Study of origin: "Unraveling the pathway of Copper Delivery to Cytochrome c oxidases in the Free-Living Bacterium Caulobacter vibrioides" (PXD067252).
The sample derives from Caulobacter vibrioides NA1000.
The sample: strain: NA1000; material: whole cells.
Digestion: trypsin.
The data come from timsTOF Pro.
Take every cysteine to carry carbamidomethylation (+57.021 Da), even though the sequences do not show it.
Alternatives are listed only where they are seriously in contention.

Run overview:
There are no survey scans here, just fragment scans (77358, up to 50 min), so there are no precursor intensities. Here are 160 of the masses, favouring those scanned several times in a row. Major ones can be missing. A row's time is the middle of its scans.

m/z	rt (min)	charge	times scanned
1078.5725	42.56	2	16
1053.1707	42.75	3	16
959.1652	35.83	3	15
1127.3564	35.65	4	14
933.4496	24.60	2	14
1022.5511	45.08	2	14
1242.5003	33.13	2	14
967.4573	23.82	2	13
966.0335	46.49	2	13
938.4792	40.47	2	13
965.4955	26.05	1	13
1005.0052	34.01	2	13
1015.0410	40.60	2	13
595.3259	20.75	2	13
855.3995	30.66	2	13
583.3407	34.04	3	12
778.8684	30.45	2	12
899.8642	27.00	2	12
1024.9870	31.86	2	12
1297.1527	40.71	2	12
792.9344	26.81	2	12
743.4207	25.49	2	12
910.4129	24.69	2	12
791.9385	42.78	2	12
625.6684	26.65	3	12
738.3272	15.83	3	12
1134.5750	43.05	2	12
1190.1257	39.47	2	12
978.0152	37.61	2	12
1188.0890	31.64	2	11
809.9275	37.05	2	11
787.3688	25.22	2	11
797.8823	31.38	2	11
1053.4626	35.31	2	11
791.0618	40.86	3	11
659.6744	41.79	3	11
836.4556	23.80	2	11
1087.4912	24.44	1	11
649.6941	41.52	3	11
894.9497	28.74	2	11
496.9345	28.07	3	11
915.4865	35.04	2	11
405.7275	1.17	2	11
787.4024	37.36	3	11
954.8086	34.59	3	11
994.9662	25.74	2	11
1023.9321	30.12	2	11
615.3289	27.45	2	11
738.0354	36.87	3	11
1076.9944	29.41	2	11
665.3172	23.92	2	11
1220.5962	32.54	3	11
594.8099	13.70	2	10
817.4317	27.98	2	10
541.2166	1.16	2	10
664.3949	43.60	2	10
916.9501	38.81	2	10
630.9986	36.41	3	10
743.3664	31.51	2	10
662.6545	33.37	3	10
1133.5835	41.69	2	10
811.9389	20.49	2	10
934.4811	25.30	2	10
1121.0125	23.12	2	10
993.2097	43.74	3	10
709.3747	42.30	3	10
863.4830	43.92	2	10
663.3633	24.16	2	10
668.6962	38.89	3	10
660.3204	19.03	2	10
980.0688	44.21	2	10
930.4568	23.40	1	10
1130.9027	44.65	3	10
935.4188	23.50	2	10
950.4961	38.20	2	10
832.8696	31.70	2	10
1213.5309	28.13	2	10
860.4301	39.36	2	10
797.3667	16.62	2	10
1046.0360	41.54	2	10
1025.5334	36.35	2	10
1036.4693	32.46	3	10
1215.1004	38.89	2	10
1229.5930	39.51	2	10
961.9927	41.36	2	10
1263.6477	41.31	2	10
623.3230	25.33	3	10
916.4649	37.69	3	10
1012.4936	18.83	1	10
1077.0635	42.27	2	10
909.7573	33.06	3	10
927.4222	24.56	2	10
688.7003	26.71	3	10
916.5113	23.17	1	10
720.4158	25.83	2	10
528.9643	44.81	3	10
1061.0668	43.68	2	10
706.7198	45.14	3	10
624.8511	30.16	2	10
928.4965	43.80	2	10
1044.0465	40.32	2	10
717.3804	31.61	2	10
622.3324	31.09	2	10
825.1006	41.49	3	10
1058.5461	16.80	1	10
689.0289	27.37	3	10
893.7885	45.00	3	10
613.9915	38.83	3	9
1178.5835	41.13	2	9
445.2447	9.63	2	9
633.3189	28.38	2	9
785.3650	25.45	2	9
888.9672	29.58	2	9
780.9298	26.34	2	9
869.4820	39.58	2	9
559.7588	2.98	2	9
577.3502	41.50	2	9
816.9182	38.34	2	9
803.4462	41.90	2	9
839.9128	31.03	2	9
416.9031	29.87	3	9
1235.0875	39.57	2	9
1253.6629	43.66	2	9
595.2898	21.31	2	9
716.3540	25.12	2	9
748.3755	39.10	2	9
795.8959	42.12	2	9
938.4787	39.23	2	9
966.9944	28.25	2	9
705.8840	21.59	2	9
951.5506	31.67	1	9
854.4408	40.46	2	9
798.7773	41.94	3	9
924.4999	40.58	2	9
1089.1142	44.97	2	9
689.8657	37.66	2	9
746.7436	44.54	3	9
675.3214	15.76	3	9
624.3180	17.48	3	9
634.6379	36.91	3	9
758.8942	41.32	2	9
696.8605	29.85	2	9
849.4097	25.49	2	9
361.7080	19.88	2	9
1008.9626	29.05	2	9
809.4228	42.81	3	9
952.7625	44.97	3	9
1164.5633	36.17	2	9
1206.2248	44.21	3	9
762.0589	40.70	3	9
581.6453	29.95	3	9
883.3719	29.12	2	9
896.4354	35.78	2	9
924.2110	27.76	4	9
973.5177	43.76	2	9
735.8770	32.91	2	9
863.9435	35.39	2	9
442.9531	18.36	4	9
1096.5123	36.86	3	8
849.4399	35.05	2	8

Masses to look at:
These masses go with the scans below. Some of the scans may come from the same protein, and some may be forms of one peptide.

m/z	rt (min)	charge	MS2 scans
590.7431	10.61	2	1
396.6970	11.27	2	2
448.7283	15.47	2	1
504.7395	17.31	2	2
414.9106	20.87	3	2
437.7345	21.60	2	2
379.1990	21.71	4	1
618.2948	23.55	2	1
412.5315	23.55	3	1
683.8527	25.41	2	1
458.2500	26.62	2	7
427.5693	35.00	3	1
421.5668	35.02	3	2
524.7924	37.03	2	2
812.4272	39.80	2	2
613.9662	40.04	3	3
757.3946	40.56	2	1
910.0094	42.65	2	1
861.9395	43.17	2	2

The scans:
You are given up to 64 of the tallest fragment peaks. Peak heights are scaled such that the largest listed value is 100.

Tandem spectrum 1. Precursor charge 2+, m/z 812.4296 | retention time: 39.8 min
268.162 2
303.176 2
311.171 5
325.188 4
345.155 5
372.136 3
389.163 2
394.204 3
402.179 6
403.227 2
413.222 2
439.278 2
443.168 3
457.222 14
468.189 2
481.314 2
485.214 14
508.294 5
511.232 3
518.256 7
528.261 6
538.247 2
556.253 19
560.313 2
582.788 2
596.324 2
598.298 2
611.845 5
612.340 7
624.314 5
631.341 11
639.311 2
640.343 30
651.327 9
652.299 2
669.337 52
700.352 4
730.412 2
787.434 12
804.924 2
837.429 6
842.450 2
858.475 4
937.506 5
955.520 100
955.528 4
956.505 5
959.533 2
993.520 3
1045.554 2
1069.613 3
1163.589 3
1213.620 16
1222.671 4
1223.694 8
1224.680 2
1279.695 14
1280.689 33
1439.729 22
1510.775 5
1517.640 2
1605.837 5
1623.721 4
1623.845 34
Sequences that fit:
1. IACGPGLPAGVIDLDR - 99%
Matched peaks:
268.162 2 ?
303.176 2 ?
311.171 5 ?
325.188 4 int(GPGL)
345.155 5 b3
372.136 3 int(CGPG)
389.163 2 ?
394.204 3 ?
402.179 6 b4
403.227 2 y3
413.222 2 ?
439.278 2 ?
443.168 3 ?
457.222 14 ?
468.189 2 ?
481.314 2 ?
485.214 14 ?
508.294 5 ?
511.232 3 ?
518.256 7 y4
528.261 6 a6
538.247 2 b6-H2O
556.253 19 b6
560.313 2 ?
582.788 2 ?
596.324 2 ?
598.298 2 ?
611.845 5 y12++
612.340 7 ?
624.314 5 ?
631.341 11 y5
639.311 2 ?
640.343 30 y13++
651.327 9 b7-H2O
652.299 2 ?
669.337 52 b7
700.352 4 ?
730.412 2 y6
787.434 12 y7
804.924 2 ?
837.429 6 b9
842.450 2 ?
858.475 4 y8
937.506 5 y9-H2O
955.520 100 y9
955.528 4 ?
956.505 5 ?
959.533 2 ?
993.520 3 b11
1045.554 2 ?
1069.613 3 ?
1163.589 3 ?
1213.620 16 ?
1222.671 4 y12
1223.694 8 ?
1224.680 2 ?
1279.695 14 y13
1280.689 33 ?
1439.729 22 y14
1510.775 5 y15
1517.640 2 ?
1605.837 5 ?
1623.721 4 ?
1623.845 34 precursor

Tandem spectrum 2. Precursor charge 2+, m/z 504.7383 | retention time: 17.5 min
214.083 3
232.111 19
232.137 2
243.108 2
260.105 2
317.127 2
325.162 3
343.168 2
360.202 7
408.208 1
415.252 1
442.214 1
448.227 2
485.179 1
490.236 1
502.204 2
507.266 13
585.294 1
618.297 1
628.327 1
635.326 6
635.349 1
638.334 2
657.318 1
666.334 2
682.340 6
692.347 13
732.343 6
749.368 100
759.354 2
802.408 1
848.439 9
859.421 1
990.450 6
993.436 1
Sequences that fit:
1. CVGGQFQGR - 99%
Matched peaks:
214.083 3 ?
232.111 19 a2
232.137 2 y2
243.108 2 int(GGQ)
260.105 2 b2
317.127 2 b3
325.162 3 ?
343.168 2 y3-NH3
360.202 7 y3
408.208 1 ?
415.252 1 ?
442.214 1 ?
448.227 2 ?
485.179 1 b5-NH3
490.236 1 y4-NH3
502.204 2 b5
507.266 13 y4
585.294 1 ?
618.297 1 y5-NH3
628.327 1 ?
635.326 6 y5
635.349 1 ?
638.334 2 ?
657.318 1 ?
666.334 2 ?
682.340 6 ?
692.347 13 y6
732.343 6 y7-NH3
749.368 100 y7
759.354 2 ?
802.408 1 ?
848.439 9 y8
859.421 1 ?
990.450 6 ?
993.436 1 ?

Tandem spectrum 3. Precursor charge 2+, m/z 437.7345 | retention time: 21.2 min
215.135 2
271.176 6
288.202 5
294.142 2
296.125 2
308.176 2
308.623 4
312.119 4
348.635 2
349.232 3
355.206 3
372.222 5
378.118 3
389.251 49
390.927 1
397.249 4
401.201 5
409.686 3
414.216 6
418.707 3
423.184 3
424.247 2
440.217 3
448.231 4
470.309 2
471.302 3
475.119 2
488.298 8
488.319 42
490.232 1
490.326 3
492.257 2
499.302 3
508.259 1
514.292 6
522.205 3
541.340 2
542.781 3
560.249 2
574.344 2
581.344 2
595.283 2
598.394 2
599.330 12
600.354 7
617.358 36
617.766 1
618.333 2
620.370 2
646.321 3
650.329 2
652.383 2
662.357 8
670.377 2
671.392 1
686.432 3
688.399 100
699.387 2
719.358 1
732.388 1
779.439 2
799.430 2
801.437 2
Sequences that fit:
1. GEAEVTLR - 99%
Matched peaks:
215.135 2 ?
271.176 6 y2-NH3
288.202 5 y2
294.142 2 ?
296.125 2 ?
308.176 2 ?
308.623 4 ?
312.119 4 ?
348.635 2 ?
349.232 3 ?
355.206 3 ?
372.222 5 y3-NH3
378.118 3 ?
389.251 49 y3
390.927 1 ?
397.249 4 ?
401.201 5 int(AEVT)
409.686 3 ?
414.216 6 ?
418.707 3 ?
423.184 3 ?
424.247 2 ?
440.217 3 ?
448.231 4 ?
470.309 2 y4-H2O
471.302 3 ?
475.119 2 ?
488.298 8 ?
488.319 42 y4
490.232 1 ?
490.326 3 ?
492.257 2 ?
499.302 3 ?
508.259 1 ?
514.292 6 ?
522.205 3 ?
541.340 2 ?
542.781 3 ?
560.249 2 ?
574.344 2 ?
581.344 2 ?
595.283 2 ?
598.394 2 ?
599.330 12 ?
600.354 7 ?
617.358 36 y5
617.766 1 ?
618.333 2 ?
620.370 2 ?
646.321 3 ?
650.329 2 ?
652.383 2 ?
662.357 8 ?
670.377 2 ?
671.392 1 ?
686.432 3 ?
688.399 100 y6
699.387 2 ?
719.358 1 ?
732.388 1 ?
779.439 2 ?
799.430 2 y7-H2O
801.437 2 ?

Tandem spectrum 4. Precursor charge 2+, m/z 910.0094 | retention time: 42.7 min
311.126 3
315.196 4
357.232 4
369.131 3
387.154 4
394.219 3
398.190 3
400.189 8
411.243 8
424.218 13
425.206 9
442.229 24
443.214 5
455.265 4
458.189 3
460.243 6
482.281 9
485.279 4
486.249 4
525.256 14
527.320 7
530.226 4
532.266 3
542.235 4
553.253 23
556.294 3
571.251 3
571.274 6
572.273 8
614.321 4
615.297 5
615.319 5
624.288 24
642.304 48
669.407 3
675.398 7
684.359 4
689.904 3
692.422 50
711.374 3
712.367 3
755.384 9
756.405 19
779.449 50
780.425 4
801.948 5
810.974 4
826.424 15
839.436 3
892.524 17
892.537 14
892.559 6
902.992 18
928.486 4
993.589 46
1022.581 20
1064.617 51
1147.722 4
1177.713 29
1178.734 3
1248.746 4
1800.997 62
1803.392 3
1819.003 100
Sequences that fit:
1. QALEEAIATLSPIAHVR - 99%
Matched peaks:
311.126 3 ?
315.196 4 ?
357.232 4 ?
369.131 3 ?
387.154 4 ?
394.219 3 y3-NH3
398.190 3 ?
400.189 8 ?
411.243 8 y3
424.218 13 b4-H2O
425.206 9 b4-NH3
442.229 24 b4
443.214 5 int(ALEE)
455.265 4 ?
458.189 3 ?
460.243 6 ?
482.281 9 y4
485.279 4 ?
486.249 4 ?
525.256 14 ?
527.320 7 ?
530.226 4 ?
532.266 3 ?
542.235 4 ?
553.253 23 b5-H2O
556.294 3 ?
571.251 3 ?
571.274 6 b5
572.273 8 ?
614.321 4 ?
615.297 5 ?
615.319 5 ?
624.288 24 b6-H2O
642.304 48 b6
669.407 3 ?
675.398 7 y6-NH3
684.359 4 ?
689.904 3 ?
692.422 50 y6
711.374 3 ?
712.367 3 ?
755.384 9 b7
756.405 19 ?
779.449 50 y7
780.425 4 ?
801.948 5 y15-NH3++
810.974 4 ?
826.424 15 b8
839.436 3 ?
892.524 17 ?
892.537 14 y8
892.559 6 ?
902.992 18 ?
928.486 4 ?
993.589 46 y9
1022.581 20 ?
1064.617 51 y10
1147.722 4 ?
1177.713 29 y11
1178.734 3 ?
1248.746 4 y12
1800.997 62 ?
1803.392 3 ?
1819.003 100 precursor

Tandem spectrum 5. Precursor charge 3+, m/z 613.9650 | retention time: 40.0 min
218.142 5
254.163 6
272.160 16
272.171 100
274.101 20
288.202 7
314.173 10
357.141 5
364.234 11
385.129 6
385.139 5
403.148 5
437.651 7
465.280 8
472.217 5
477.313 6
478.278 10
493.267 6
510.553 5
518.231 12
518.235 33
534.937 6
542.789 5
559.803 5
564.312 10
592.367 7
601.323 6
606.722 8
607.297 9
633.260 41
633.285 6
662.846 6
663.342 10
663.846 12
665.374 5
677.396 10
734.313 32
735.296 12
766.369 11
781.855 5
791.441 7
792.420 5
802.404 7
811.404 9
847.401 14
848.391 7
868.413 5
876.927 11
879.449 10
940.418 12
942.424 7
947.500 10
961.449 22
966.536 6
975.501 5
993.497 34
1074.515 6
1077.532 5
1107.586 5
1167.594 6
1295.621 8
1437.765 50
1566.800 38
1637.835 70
Sequences that fit:
1. SDAELLHLNLTDMDPR - 99%
Matched peaks:
218.142 5 ?
254.163 6 y2-H2O
272.160 16 ?
272.171 100 y2
274.101 20 b3
288.202 7 ?
314.173 10 int(AEL)
357.141 5 ?
364.234 11 int(LLH)
385.129 6 ?
385.139 5 b4-H2O
403.148 5 b4
437.651 7 ?
465.280 8 ?
472.217 5 y8-H2O++
477.313 6 ?
478.278 10 int(LHLN)
493.267 6 ?
510.553 5 ?
518.231 12 ?
518.235 33 y4
534.937 6 ?
542.789 5 ?
559.803 5 ?
564.312 10 ?
592.367 7 ?
601.323 6 ?
606.722 8 ?
607.297 9 ?
633.260 41 y5
633.285 6 ?
662.846 6 y11++
663.342 10 ?
663.846 12 ?
665.374 5 ?
677.396 10 ?
734.313 32 y6
735.296 12 ?
766.369 11 b7
781.855 5 ?
791.441 7 ?
792.420 5 ?
802.404 7 ?
811.404 9 ?
847.401 14 y7
848.391 7 ?
868.413 5 y15-NH3++
876.927 11 y15++
879.449 10 b8
940.418 12 ?
942.424 7 ?
947.500 10 ?
961.449 22 y8
966.536 6 ?
975.501 5 b9-H2O
993.497 34 b9
1074.515 6 y9
1077.532 5 ?
1107.586 5 ?
1167.594 6 ?
1295.621 8 ?
1437.765 50 y12
1566.800 38 y13
1637.835 70 y14

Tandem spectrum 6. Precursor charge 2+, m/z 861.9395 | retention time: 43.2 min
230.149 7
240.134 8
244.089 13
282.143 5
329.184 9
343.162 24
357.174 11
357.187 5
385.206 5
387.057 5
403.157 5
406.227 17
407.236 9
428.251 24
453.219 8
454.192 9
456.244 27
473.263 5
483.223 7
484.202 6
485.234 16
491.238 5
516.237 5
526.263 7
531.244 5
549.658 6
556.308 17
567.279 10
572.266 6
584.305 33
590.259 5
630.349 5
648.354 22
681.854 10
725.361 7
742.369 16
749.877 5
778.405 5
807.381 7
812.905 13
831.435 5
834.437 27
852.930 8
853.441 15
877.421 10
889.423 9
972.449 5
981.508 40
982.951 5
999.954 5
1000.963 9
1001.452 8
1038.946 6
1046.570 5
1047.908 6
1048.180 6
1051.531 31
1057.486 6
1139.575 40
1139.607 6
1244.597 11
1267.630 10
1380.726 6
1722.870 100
Sequences that fit:
1. VAGDLQSAFWELSATK - 90%
Matched peaks:
230.149 7 y2-H2O
240.134 8 ?
244.089 13 ?
282.143 5 ?
329.184 9 int(LQS)
343.162 24 b4
357.174 11 int(DLQ)
357.187 5 ?
385.206 5 ?
387.057 5 ?
403.157 5 ?
406.227 17 y4
407.236 9 ?
428.251 24 a5
453.219 8 ?
454.192 9 ?
456.244 27 b5
473.263 5 ?
483.223 7 ?
484.202 6 ?
485.234 16 ?
491.238 5 ?
516.237 5 ?
526.263 7 ?
531.244 5 ?
549.658 6 ?
556.308 17 a6
567.279 10 b6-NH3
572.266 6 ?
584.305 33 b6
590.259 5 ?
630.349 5 y6-H2O
648.354 22 y6
681.854 10 y12-H2O++
725.361 7 ?
742.369 16 b8
749.877 5 ?
778.405 5 ?
807.381 7 ?
812.905 13 ?
831.435 5 ?
834.437 27 y7
852.930 8 precursor-H2O++
853.441 15 ?
877.421 10 ?
889.423 9 ?
972.449 5 ?
981.508 40 y8
982.951 5 ?
999.954 5 ?
1000.963 9 ?
1001.452 8 ?
1038.946 6 ?
1046.570 5 ?
1047.908 6 ?
1048.180 6 ?
1051.531 31 ?
1057.486 6 ?
1139.575 40 y10
1139.607 6 ?
1244.597 11 ?
1267.630 10 y11
1380.726 6 y12
1722.870 100 precursor

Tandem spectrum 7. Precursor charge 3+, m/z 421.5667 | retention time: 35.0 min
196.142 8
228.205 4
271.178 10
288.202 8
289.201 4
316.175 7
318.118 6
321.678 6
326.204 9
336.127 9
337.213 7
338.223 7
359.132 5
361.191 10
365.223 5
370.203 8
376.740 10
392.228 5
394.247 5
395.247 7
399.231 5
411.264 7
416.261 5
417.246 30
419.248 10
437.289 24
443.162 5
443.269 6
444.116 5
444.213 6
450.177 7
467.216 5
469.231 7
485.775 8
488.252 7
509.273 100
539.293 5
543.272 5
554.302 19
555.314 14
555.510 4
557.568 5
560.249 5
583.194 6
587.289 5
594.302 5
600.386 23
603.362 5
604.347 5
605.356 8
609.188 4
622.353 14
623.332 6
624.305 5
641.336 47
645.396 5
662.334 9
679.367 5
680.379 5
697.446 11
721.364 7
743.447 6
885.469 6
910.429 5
Sequences that fit:
1. QLLGD[-18.0106]ISHELR - 75%
2. other - 25%
Matched peaks:
196.142 8 ?
228.205 4 ?
271.178 10 y2-NH3
288.202 8 y2
289.201 4 ?
316.175 7 ?
318.118 6 ?
321.678 6 ?
326.204 9 ?
336.127 9 ?
337.213 7 ?
338.223 7 ?
359.132 5 ?
361.191 10 ?
365.223 5 ?
370.203 8 ?
376.740 10 ?
392.228 5 ?
394.247 5 b4-H2O
395.247 7 ?
399.231 5 y3-H2O
411.264 7 ?
416.261 5 ?
417.246 30 y3
419.248 10 ?
437.289 24 ?
443.162 5 ?
443.269 6 ?
444.116 5 ?
444.213 6 ?
450.177 7 ?
467.216 5 ?
469.231 7 ?
485.775 8 ?
488.252 7 b9++
509.273 100 b5
539.293 5 ?
543.272 5 ?
554.302 19 y4
555.314 14 ?
555.510 4 ?
557.568 5 ?
560.249 5 ?
583.194 6 ?
587.289 5 ?
594.302 5 ?
600.386 23 ?
603.362 5 ?
604.347 5 b6-H2O
605.356 8 ?
609.188 4 ?
622.353 14 b6
623.332 6 y5-H2O
624.305 5 y5-NH3
641.336 47 y5
645.396 5 ?
662.334 9 ?
679.367 5 ?
680.379 5 ?
697.446 11 ?
721.364 7 ?
743.447 6 ?
885.469 6 ?
910.429 5 ?

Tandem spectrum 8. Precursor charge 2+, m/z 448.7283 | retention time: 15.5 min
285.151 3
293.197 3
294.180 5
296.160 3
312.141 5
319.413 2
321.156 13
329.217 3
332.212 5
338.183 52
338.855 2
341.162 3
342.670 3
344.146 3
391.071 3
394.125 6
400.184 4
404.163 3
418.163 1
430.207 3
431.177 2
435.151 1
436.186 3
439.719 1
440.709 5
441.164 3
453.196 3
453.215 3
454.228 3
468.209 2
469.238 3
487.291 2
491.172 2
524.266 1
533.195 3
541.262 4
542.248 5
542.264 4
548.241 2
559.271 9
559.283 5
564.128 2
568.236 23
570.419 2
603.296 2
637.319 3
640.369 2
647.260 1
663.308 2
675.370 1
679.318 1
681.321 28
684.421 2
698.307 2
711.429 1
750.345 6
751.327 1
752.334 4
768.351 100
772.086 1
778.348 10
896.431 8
Sequences that fit:
1. KSLDDYR - 99%
Matched peaks:
285.151 3 ?
293.197 3 ?
294.180 5 ?
296.160 3 ?
312.141 5 ?
319.413 2 ?
321.156 13 y2-NH3
329.217 3 b3
332.212 5 ?
338.183 52 y2
338.855 2 ?
341.162 3 y5++
342.670 3 ?
344.146 3 int(LDD)
391.071 3 ?
394.125 6 int(DDY)
400.184 4 ?
404.163 3 ?
418.163 1 ?
430.207 3 ?
431.177 2 int(SLDD)
435.151 1 ?
436.186 3 y3-NH3
439.719 1 precursor-H2O++
440.709 5 ?
441.164 3 ?
453.196 3 ?
453.215 3 y3
454.228 3 ?
468.209 2 ?
469.238 3 ?
487.291 2 ?
491.172 2 ?
524.266 1 ?
533.195 3 ?
541.262 4 b5-H2O
542.248 5 b5-NH3
542.264 4 ?
548.241 2 ?
559.271 9 b5
559.283 5 ?
564.128 2 ?
568.236 23 y4
570.419 2 ?
603.296 2 ?
637.319 3 ?
640.369 2 ?
647.260 1 ?
663.308 2 y5-H2O
675.370 1 ?
679.318 1 ?
681.321 28 y5
684.421 2 ?
698.307 2 ?
711.429 1 ?
750.345 6 y6-H2O
751.327 1 y6-NH3
752.334 4 ?
768.351 100 y6
772.086 1 ?
778.348 10 ?
896.431 8 ?

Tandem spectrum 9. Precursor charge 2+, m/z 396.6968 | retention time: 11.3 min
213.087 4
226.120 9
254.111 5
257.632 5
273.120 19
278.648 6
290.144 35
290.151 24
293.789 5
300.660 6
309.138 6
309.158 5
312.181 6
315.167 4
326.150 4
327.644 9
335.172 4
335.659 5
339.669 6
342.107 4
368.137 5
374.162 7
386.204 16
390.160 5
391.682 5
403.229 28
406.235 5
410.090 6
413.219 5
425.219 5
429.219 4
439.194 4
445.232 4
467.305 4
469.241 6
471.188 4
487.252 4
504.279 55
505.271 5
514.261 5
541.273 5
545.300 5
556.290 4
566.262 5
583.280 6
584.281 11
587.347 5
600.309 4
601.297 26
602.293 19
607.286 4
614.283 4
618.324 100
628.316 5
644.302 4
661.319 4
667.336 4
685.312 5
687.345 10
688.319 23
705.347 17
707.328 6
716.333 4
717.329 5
Sequences that fit:
1. SSNTLDR - 99%
Matched peaks:
213.087 4 ?
226.120 9 ?
254.111 5 ?
257.632 5 ?
273.120 19 y2-NH3
278.648 6 ?
290.144 35 y2
290.151 24 ?
293.789 5 ?
300.660 6 y5-H2O++
309.138 6 ?
309.158 5 ?
312.181 6 ?
315.167 4 ?
326.150 4 ?
327.644 9 ?
335.172 4 ?
335.659 5 ?
339.669 6 ?
342.107 4 ?
368.137 5 ?
374.162 7 ?
386.204 16 y3-NH3
390.160 5 b4
391.682 5 ?
403.229 28 y3
406.235 5 ?
410.090 6 ?
413.219 5 ?
425.219 5 ?
429.219 4 ?
439.194 4 ?
445.232 4 ?
467.305 4 ?
469.241 6 ?
471.188 4 ?
487.252 4 y4-NH3
504.279 55 y4
505.271 5 ?
514.261 5 ?
541.273 5 ?
545.300 5 ?
556.290 4 ?
566.262 5 ?
583.280 6 ?
584.281 11 ?
587.347 5 ?
600.309 4 y5-H2O
601.297 26 y5-NH3
602.293 19 ?
607.286 4 ?
614.283 4 ?
618.324 100 y5
628.316 5 ?
644.302 4 ?
661.319 4 ?
667.336 4 ?
685.312 5 ?
687.345 10 y6-H2O
688.319 23 y6-NH3
705.347 17 y6
707.328 6 ?
716.333 4 ?
717.329 5 ?

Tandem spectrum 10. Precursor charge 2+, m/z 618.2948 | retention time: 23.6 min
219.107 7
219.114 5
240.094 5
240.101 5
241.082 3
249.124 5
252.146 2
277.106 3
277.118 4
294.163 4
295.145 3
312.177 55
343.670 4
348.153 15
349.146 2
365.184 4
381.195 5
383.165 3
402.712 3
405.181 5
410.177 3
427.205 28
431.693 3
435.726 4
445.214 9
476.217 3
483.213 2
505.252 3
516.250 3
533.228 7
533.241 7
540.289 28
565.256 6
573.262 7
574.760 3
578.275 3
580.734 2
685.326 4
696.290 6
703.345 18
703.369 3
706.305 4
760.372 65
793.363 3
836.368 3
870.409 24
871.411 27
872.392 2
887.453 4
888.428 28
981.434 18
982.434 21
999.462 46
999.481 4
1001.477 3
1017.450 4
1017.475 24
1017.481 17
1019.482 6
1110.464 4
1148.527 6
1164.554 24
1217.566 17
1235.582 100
Sequences that fit:
1. AFEQGYLDHR - 99%
Matched peaks:
219.107 7 ?
219.114 5 b2
240.094 5 ?
240.101 5 ?
241.082 3 ?
249.124 5 int(FE-CO)
252.146 2 ?
277.106 3 ?
277.118 4 int(FE)
294.163 4 ?
295.145 3 ?
312.177 55 y2
343.670 4 y5-NH3++
348.153 15 b3
349.146 2 ?
365.184 4 ?
381.195 5 ?
383.165 3 ?
402.712 3 ?
405.181 5 ?
410.177 3 y3-NH3
427.205 28 y3
431.693 3 ?
435.726 4 ?
445.214 9 ?
476.217 3 b4
483.213 2 ?
505.252 3 ?
516.250 3 ?
533.228 7 ?
533.241 7 b5
540.289 28 y4
565.256 6 ?
573.262 7 ?
574.760 3 ?
578.275 3 ?
580.734 2 ?
685.326 4 ?
696.290 6 b6
703.345 18 y5
703.369 3 ?
706.305 4 ?
760.372 65 y6
793.363 3 ?
836.368 3 ?
870.409 24 y7-H2O
871.411 27 y7-NH3
872.392 2 ?
887.453 4 ?
888.428 28 y7
981.434 18 ?
982.434 21 ?
999.462 46 y8-H2O
999.481 4 ?
1001.477 3 ?
1017.450 4 ?
1017.475 24 y8
1017.481 17 ?
1019.482 6 ?
1110.464 4 ?
1148.527 6 ?
1164.554 24 y9
1217.566 17 ?
1235.582 100 precursor

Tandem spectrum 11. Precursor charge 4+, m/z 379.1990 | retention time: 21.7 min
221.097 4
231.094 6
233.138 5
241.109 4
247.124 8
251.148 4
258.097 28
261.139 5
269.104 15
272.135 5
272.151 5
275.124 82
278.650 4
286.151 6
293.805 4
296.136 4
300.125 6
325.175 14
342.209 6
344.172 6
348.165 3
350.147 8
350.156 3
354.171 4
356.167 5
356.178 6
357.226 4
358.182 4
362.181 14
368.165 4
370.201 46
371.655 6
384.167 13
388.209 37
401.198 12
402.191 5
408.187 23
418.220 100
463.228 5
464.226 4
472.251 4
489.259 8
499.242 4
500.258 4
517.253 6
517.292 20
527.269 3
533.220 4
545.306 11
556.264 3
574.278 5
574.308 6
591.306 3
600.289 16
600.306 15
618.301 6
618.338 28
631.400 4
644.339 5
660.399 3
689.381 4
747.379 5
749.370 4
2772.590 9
Sequences that fit:
1. SQPNALTVMAWAPK - 55%
2. other - 45%
Matched peaks:
221.097 4 ?
231.094 6 ?
233.138 5 ?
241.109 4 ?
247.124 8 ?
251.148 4 y4++
258.097 28 ?
261.139 5 ?
269.104 15 ?
272.135 5 ?
272.151 5 ?
275.124 82 ?
278.650 4 ?
286.151 6 ?
293.805 4 ?
296.136 4 ?
300.125 6 ?
325.175 14 ?
342.209 6 ?
344.172 6 ?
348.165 3 ?
350.147 8 ?
350.156 3 ?
354.171 4 ?
356.167 5 ?
356.178 6 ?
357.226 4 ?
358.182 4 ?
362.181 14 ?
368.165 4 ?
370.201 46 ?
371.655 6 ?
384.167 13 ?
388.209 37 ?
401.198 12 ?
402.191 5 ?
408.187 23 ?
418.220 100 ?
463.228 5 ?
464.226 4 ?
472.251 4 ?
489.259 8 ?
499.242 4 ?
500.258 4 ?
517.253 6 ?
517.292 20 ?
527.269 3 ?
533.220 4 ?
545.306 11 ?
556.264 3 ?
574.278 5 ?
574.308 6 ?
591.306 3 ?
600.289 16 ?
600.306 15 ?
618.301 6 ?
618.338 28 ?
631.400 4 ?
644.339 5 ?
660.399 3 ?
689.381 4 ?
747.379 5 ?
749.370 4 ?
2772.590 9 ?
Probable second peptide in the scan: HHIETVWGR, charge 3, m/z 378.86; its peaks: b2 (275.124) | b3 (388.209) | y3 (418.220) | b4 (517.253) | y4 (517.292) | b5 (618.301) | y5 (618.338) | y6 (747.379)

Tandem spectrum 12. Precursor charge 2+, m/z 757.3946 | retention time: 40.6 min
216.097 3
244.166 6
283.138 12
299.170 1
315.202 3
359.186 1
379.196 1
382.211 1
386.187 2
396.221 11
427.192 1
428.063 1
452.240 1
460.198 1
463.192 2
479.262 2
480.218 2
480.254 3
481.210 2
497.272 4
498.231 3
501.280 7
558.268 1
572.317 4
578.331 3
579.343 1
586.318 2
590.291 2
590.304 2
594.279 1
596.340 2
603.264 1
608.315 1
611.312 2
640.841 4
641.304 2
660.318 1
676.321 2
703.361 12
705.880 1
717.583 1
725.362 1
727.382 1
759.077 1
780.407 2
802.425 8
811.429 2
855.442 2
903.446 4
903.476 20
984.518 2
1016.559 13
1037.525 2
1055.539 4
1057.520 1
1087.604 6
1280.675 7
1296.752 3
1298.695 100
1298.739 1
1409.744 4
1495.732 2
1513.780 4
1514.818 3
Sequences that fit:
1. SQPNALTVMAWAPK - 99%
Matched peaks:
216.097 3 b2
244.166 6 y2
283.138 12 int(PNA)
299.170 1 int(NAL)
315.202 3 y3
359.186 1 ?
379.196 1 ?
382.211 1 ?
386.187 2 ?
396.221 11 int(PNAL)
427.192 1 b4
428.063 1 ?
452.240 1 y8++
460.198 1 int(MAWA)
463.192 2 ?
479.262 2 ?
480.218 2 b5-H2O
480.254 3 ?
481.210 2 b5-NH3
497.272 4 int(PNALT)
498.231 3 b5
501.280 7 y4
558.268 1 ?
572.317 4 y5
578.331 3 ?
579.343 1 ?
586.318 2 ?
590.291 2 ?
590.304 2 ?
594.279 1 b6-NH3
596.340 2 int(PNALTV)
603.264 1 ?
608.315 1 ?
611.312 2 b6
640.841 4 y12-H2O++
641.304 2 ?
660.318 1 ?
676.321 2 ?
703.361 12 y6
705.880 1 ?
717.583 1 ?
725.362 1 ?
727.382 1 ?
759.077 1 ?
780.407 2 ?
802.425 8 y7
811.429 2 b8
855.442 2 ?
903.446 4 ?
903.476 20 y8
984.518 2 ?
1016.559 13 y9
1037.525 2 ?
1055.539 4 ?
1057.520 1 ?
1087.604 6 y10
1280.675 7 y12-H2O
1296.752 3 ?
1298.695 100 y12
1298.739 1 ?
1409.744 4 ?
1495.732 2 ?
1513.780 4 precursor
1514.818 3 ?

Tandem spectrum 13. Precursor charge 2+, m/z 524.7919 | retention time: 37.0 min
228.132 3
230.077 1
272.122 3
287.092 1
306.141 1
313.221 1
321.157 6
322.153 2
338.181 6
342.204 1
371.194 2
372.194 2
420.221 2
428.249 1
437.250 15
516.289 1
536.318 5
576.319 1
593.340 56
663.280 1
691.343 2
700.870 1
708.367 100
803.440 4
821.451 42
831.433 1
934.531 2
Sequences that fit:
1. GGLLDGVVYR - 99%
Matched peaks:
228.132 3 b3
230.077 1 ?
272.122 3 int(DGV)
287.092 1 ?
306.141 1 ?
313.221 1 ?
321.157 6 y2-NH3
322.153 2 ?
338.181 6 y2
342.204 1 int(LLD)
371.194 2 int(DGVV)
372.194 2 ?
420.221 2 y3-NH3
428.249 1 ?
437.250 15 y3
516.289 1 ?
536.318 5 y4
576.319 1 y5-NH3
593.340 56 y5
663.280 1 ?
691.343 2 y6-NH3
700.870 1 ?
708.367 100 y6
803.440 4 y7-H2O
821.451 42 y7
831.433 1 ?
934.531 2 y8

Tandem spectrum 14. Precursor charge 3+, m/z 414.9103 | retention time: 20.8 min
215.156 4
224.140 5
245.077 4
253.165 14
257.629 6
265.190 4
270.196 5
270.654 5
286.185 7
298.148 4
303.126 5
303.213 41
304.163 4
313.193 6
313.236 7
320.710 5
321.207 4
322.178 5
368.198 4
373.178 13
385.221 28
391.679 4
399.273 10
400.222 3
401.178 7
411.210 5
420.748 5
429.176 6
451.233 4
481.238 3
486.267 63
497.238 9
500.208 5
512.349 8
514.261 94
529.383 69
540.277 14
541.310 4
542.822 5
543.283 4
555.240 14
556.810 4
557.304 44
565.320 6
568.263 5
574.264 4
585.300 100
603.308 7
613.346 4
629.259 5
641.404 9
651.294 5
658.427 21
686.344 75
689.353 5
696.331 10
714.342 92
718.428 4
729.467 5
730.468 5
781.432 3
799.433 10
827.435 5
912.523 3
Sequences that fit:
1. IRDEAEILKR - 99%
Matched peaks:
215.156 4 ?
224.140 5 ?
245.077 4 int(DE)
253.165 14 b2-NH3
257.629 6 ?
265.190 4 y4++
270.196 5 b2
270.654 5 ?
286.185 7 y2-NH3
298.148 4 ?
303.126 5 ?
303.213 41 y2
304.163 4 ?
313.193 6 ?
313.236 7 ?
320.710 5 y5-H2O++
321.207 4 y5-NH3++
322.178 5 ?
368.198 4 b3-NH3
373.178 13 ?
385.221 28 b3
391.679 4 ?
399.273 10 y3-NH3
400.222 3 ?
401.178 7 int(RDE)
411.210 5 ?
420.748 5 y7-H2O++
429.176 6 ?
451.233 4 ?
481.238 3 ?
486.267 63 a4
497.238 9 b4-NH3
500.208 5 ?
512.349 8 y4-NH3
514.261 94 b4
529.383 69 y4
540.277 14 ?
541.310 4 ?
542.822 5 ?
543.283 4 ?
555.240 14 ?
556.810 4 y9-NH3++
557.304 44 a5
565.320 6 y9++
568.263 5 b5-NH3
574.264 4 ?
585.300 100 b5
603.308 7 ?
613.346 4 ?
629.259 5 ?
641.404 9 y5-NH3
651.294 5 ?
658.427 21 y5
686.344 75 a6
689.353 5 ?
696.331 10 b6-H2O
714.342 92 b6
718.428 4 ?
729.467 5 y6
730.468 5 ?
781.432 3 ?
799.433 10 a7
827.435 5 b7
912.523 3 ?

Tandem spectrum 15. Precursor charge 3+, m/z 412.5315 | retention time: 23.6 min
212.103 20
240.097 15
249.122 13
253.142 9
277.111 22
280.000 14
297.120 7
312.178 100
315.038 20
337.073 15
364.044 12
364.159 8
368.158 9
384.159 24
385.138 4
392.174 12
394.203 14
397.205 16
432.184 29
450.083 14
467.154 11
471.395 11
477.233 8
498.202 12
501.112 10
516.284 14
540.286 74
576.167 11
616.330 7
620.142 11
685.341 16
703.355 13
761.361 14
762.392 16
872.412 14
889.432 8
The same neutral mass as scan 10, in a different charge state and at about the same time. The peaks in common include that scan's y2, y4 and y5.
Sequences that fit:
1. AFEQGYLDHR - 90%
Matched peaks:
212.103 20 ?
240.097 15 ?
249.122 13 ?
253.142 9 ?
277.111 22 ?
280.000 14 ?
297.120 7 ?
312.178 100 y2
315.038 20 ?
337.073 15 ?
364.044 12 ?
364.159 8 ?
368.158 9 ?
384.159 24 ?
385.138 4 ?
392.174 12 ?
394.203 14 ?
397.205 16 ?
432.184 29 ?
450.083 14 ?
467.154 11 ?
471.395 11 ?
477.233 8 ?
498.202 12 ?
501.112 10 ?
516.284 14 ?
540.286 74 y4
576.167 11 ?
616.330 7 ?
620.142 11 ?
685.341 16 y5-H2O
703.355 13 y5
761.361 14 ?
762.392 16 ?
872.412 14 ?
889.432 8 ?

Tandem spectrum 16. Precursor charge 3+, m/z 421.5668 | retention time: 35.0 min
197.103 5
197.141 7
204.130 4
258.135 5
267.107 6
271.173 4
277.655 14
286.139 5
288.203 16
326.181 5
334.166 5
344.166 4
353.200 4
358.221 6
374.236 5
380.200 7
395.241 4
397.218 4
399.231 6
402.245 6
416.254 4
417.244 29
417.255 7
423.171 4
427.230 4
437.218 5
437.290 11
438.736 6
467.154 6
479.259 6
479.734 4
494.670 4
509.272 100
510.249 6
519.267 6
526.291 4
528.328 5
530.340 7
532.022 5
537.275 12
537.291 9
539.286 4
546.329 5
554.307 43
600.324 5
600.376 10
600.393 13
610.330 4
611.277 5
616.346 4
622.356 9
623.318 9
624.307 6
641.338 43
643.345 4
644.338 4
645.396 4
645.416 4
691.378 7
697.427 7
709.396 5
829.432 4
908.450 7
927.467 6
Sequences that fit:
1. QLLGD[-18.0106]ISHELR - 70%
2. QLLGDIS[-18.0106]HELR - 10%
3. other - 20%
The fragments leave the site open.
Matched peaks (first sequence):
197.103 5 ?
197.141 7 ?
204.130 4 ?
258.135 5 ?
267.107 6 int(HE)
271.173 4 y2-NH3
277.655 14 y4++
286.139 5 ?
288.203 16 y2
326.181 5 ?
334.166 5 ?
344.166 4 ?
353.200 4 ?
358.221 6 ?
374.236 5 ?
380.200 7 ?
395.241 4 ?
397.218 4 ?
399.231 6 y3-H2O
402.245 6 ?
416.254 4 ?
417.244 29 y3
417.255 7 ?
423.171 4 ?
427.230 4 ?
437.218 5 ?
437.290 11 ?
438.736 6 ?
467.154 6 ?
479.259 6 ?
479.734 4 b9-NH3++
494.670 4 ?
509.272 100 b5
510.249 6 ?
519.267 6 ?
526.291 4 ?
528.328 5 ?
530.340 7 ?
532.022 5 ?
537.275 12 y4-NH3
537.291 9 ?
539.286 4 ?
546.329 5 ?
554.307 43 y4
600.324 5 ?
600.376 10 ?
600.393 13 ?
610.330 4 ?
611.277 5 ?
616.346 4 ?
622.356 9 b6
623.318 9 y5-H2O
624.307 6 y5-NH3
641.338 43 y5
643.345 4 ?
644.338 4 ?
645.396 4 ?
645.416 4 ?
691.378 7 b7-H2O
697.427 7 ?
709.396 5 b7
829.432 4 b8-NH3
908.450 7 y8
927.467 6 ?

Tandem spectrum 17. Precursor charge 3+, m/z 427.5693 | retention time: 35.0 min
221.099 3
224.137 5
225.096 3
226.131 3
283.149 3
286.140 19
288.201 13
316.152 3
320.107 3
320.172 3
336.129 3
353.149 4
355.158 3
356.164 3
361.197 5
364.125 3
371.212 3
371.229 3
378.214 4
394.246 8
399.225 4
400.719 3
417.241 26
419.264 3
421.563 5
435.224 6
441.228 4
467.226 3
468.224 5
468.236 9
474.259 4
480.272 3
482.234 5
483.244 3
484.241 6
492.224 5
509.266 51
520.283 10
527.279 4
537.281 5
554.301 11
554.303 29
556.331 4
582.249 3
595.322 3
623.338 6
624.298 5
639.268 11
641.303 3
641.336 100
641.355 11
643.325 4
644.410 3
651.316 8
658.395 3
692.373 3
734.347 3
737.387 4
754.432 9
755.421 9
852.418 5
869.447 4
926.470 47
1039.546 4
Sequences that fit:
1. QLLGDISHELR - 99%
Matched peaks:
221.099 3 ?
224.137 5 b2-H2O
225.096 3 int(SH)
226.131 3 ?
283.149 3 ?
286.140 19 int(LGD)
288.201 13 y2
316.152 3 int(DIS)
320.107 3 ?
320.172 3 ?
336.129 3 ?
353.149 4 ?
355.158 3 ?
356.164 3 ?
361.197 5 ?
364.125 3 ?
371.212 3 ?
371.229 3 ?
378.214 4 ?
394.246 8 b4-H2O
399.225 4 int(LLGD)
400.719 3 ?
417.241 26 y3
419.264 3 ?
421.563 5 precursor-H2O+++
435.224 6 y7++
441.228 4 ?
467.226 3 int(ISHE)
468.224 5 ?
468.236 9 ?
474.259 4 ?
480.272 3 ?
482.234 5 ?
483.244 3 ?
484.241 6 ?
492.224 5 ?
509.266 51 b5-H2O
520.283 10 y9++
527.279 4 b5
537.281 5 y4-NH3
554.301 11 ?
554.303 29 y4
556.331 4 ?
582.249 3 ?
595.322 3 ?
623.338 6 b6-NH3
624.298 5 y5-NH3
639.268 11 ?
641.303 3 ?
641.336 100 y5
641.355 11 ?
643.325 4 ?
644.410 3 ?
651.316 8 ?
658.395 3 ?
692.373 3 ?
734.347 3 ?
737.387 4 y6-NH3
754.432 9 y6
755.421 9 ?
852.418 5 y7-NH3
869.447 4 y7
926.470 47 y8
1039.546 4 y9

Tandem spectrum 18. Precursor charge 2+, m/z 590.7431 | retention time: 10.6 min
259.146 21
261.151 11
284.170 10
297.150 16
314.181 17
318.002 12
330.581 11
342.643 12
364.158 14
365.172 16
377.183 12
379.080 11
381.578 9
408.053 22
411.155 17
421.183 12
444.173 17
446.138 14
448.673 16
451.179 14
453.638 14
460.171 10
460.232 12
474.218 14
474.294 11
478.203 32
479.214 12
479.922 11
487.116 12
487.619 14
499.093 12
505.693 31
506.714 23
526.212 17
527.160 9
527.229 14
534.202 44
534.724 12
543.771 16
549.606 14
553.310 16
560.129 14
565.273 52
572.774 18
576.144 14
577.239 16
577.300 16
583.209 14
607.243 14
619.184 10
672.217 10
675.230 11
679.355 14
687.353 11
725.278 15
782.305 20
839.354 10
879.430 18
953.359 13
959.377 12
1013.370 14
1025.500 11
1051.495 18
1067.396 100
Sequences that fit:
1. IGGGGGGCSGCGGK - 99%
Matched peaks:
259.146 21 ?
261.151 11 y3
284.170 10 ?
297.150 16 ?
314.181 17 ?
318.002 12 ?
330.581 11 ?
342.643 12 ?
364.158 14 ?
365.172 16 ?
377.183 12 ?
379.080 11 ?
381.578 9 ?
408.053 22 ?
411.155 17 y9-H2O++
421.183 12 y4
444.173 17 ?
446.138 14 ?
448.673 16 y10++
451.179 14 ?
453.638 14 ?
460.171 10 ?
460.232 12 ?
474.218 14 ?
474.294 11 ?
478.203 32 y5
479.214 12 ?
479.922 11 ?
487.116 12 ?
487.619 14 ?
499.093 12 ?
505.693 31 y12++
506.714 23 ?
526.212 17 ?
527.160 9 ?
527.229 14 ?
534.202 44 y13++
534.724 12 ?
543.771 16 ?
549.606 14 ?
553.310 16 ?
560.129 14 ?
565.273 52 ?
572.774 18 ?
576.144 14 ?
577.239 16 ?
577.300 16 ?
583.209 14 ?
607.243 14 ?
619.184 10 ?
672.217 10 ?
675.230 11 ?
679.355 14 ?
687.353 11 ?
725.278 15 y7
782.305 20 y8
839.354 10 ?
879.430 18 ?
953.359 13 y11
959.377 12 ?
1013.370 14 ?
1025.500 11 ?
1051.495 18 ?
1067.396 100 y13

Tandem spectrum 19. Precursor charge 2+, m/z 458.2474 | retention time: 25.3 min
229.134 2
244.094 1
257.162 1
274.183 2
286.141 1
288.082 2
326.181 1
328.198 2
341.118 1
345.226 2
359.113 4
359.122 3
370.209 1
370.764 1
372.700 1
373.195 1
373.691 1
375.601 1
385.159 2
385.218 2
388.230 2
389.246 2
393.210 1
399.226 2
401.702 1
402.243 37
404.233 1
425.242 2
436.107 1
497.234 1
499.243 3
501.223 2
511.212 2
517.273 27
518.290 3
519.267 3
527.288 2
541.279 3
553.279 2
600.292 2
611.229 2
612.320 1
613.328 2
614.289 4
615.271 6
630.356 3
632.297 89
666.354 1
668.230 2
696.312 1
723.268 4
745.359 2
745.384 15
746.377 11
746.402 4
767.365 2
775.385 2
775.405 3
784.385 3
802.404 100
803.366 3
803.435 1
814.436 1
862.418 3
Sequences that fit:
1. IGIDDGAVR - 99%
Matched peaks:
229.134 2 ?
244.094 1 int(DGA)
257.162 1 y2-NH3
274.183 2 y2
286.141 1 int(GID)
288.082 2 int(DDG)
326.181 1 ?
328.198 2 y3-NH3
341.118 1 ?
345.226 2 y3
359.113 4 ?
359.122 3 int(DDGA)
370.209 1 ?
370.764 1 ?
372.700 1 ?
373.195 1 y7++
373.691 1 ?
375.601 1 ?
385.159 2 ?
385.218 2 y4-NH3
388.230 2 ?
389.246 2 ?
393.210 1 ?
399.226 2 b4
401.702 1 y8++
402.243 37 y4
404.233 1 ?
425.242 2 ?
436.107 1 ?
497.234 1 ?
499.243 3 ?
501.223 2 ?
511.212 2 ?
517.273 27 y5
518.290 3 ?
519.267 3 ?
527.288 2 ?
541.279 3 ?
553.279 2 ?
600.292 2 ?
611.229 2 ?
612.320 1 ?
613.328 2 ?
614.289 4 y6-H2O
615.271 6 y6-NH3
630.356 3 ?
632.297 89 y6
666.354 1 ?
668.230 2 ?
696.312 1 ?
723.268 4 ?
745.359 2 ?
745.384 15 y7
746.377 11 ?
746.402 4 ?
767.365 2 ?
775.385 2 ?
775.405 3 ?
784.385 3 y8-H2O
802.404 100 y8
803.366 3 ?
803.435 1 ?
814.436 1 ?
862.418 3 ?

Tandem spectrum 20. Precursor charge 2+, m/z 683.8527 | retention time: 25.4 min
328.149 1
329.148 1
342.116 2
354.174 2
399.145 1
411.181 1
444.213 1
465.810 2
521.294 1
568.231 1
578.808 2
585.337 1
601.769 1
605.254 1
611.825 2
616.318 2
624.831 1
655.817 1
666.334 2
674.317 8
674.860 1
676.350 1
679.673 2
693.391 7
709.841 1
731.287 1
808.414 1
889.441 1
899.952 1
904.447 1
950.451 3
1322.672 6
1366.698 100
Sequences that fit:
1. TRETADLYLER - 90%
Matched peaks:
328.149 1 ?
329.148 1 b6-NH3++
342.116 2 ?
354.174 2 ?
399.145 1 ?
411.181 1 ?
444.213 1 ?
465.810 2 ?
521.294 1 ?
568.231 1 ?
578.808 2 ?
585.337 1 ?
601.769 1 ?
605.254 1 ?
611.825 2 ?
616.318 2 ?
624.831 1 ?
655.817 1 ?
666.334 2 ?
674.317 8 b6
674.860 1 precursor-H2O++
676.350 1 ?
679.673 2 ?
693.391 7 y5
709.841 1 ?
731.287 1 ?
808.414 1 y6
889.441 1 ?
899.952 1 ?
904.447 1 ?
950.451 3 b8
1322.672 6 ?
1366.698 100 precursor

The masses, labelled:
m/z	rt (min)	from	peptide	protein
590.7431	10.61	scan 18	IGGGGGGCSGCGGK	Articulin (A0A0H3C5D9)
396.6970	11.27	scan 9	SSNTLDR	glpX
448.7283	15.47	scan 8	KSLDDYR	histidine kinase (A0A0H3C728)
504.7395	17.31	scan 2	CVGGQFQGR	glpX
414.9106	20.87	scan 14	IRDEAEILKR	histidine kinase (A0A0H3C728)
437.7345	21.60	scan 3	GEAEVTLR	histidine kinase (A0A0H3C728)
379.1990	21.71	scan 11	SQPNALTVMAWAPK (uncertain)	glpX, if the peptide is right
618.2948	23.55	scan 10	AFEQGYLDHR	histidine kinase (A0A0H3C728)
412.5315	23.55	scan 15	AFEQGYLDHR	histidine kinase (A0A0H3C728)
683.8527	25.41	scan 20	TRETADLYLER	histidine kinase (A0A0H3C728)
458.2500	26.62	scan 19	IGIDDGAVR	histidine kinase (A0A0H3C728)
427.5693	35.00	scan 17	QLLGDISHELR	histidine kinase (A0A0H3C728)
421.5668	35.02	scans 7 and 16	QLLGD[-18.0106]ISHELR (uncertain)	histidine kinase (A0A0H3C728), if the peptide is right
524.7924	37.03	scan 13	GGLLDGVVYR	glpX
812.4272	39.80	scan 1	IACGPGLPAGVIDLDR	glpX
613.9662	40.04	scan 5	SDAELLHLNLTDMDPR	histidine kinase (A0A0H3C728)
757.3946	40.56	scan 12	SQPNALTVMAWAPK	glpX
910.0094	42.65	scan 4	QALEEAIATLSPIAHVR	histidine kinase (A0A0H3C728)
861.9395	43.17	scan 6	VAGDLQSAFWELSATK	histidine kinase (A0A0H3C728)

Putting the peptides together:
- Scans 1, 2, 9, 12 and 13: 5 peptides of Fructose-1,6-bisphosphatase (glpX, A0A0H3C840). These scans cover residues 2-8, 101-114, 128-143, 229-237 and 281-290 of its 317 residues. Scan 11 may belong here too.
- Scans 3, 4, 5, 6, 8, 10, 14, 15, 17, 19 and 20: 10 peptides of histidine kinase (CCNA_01352, A0A0H3C728). These scans cover residues 47-62, 178-198, 238-247, 311-321, 329-336, 339-345, 371-403 and 409-417 of its 543 residues. Scans 7 and 16 may belong here too.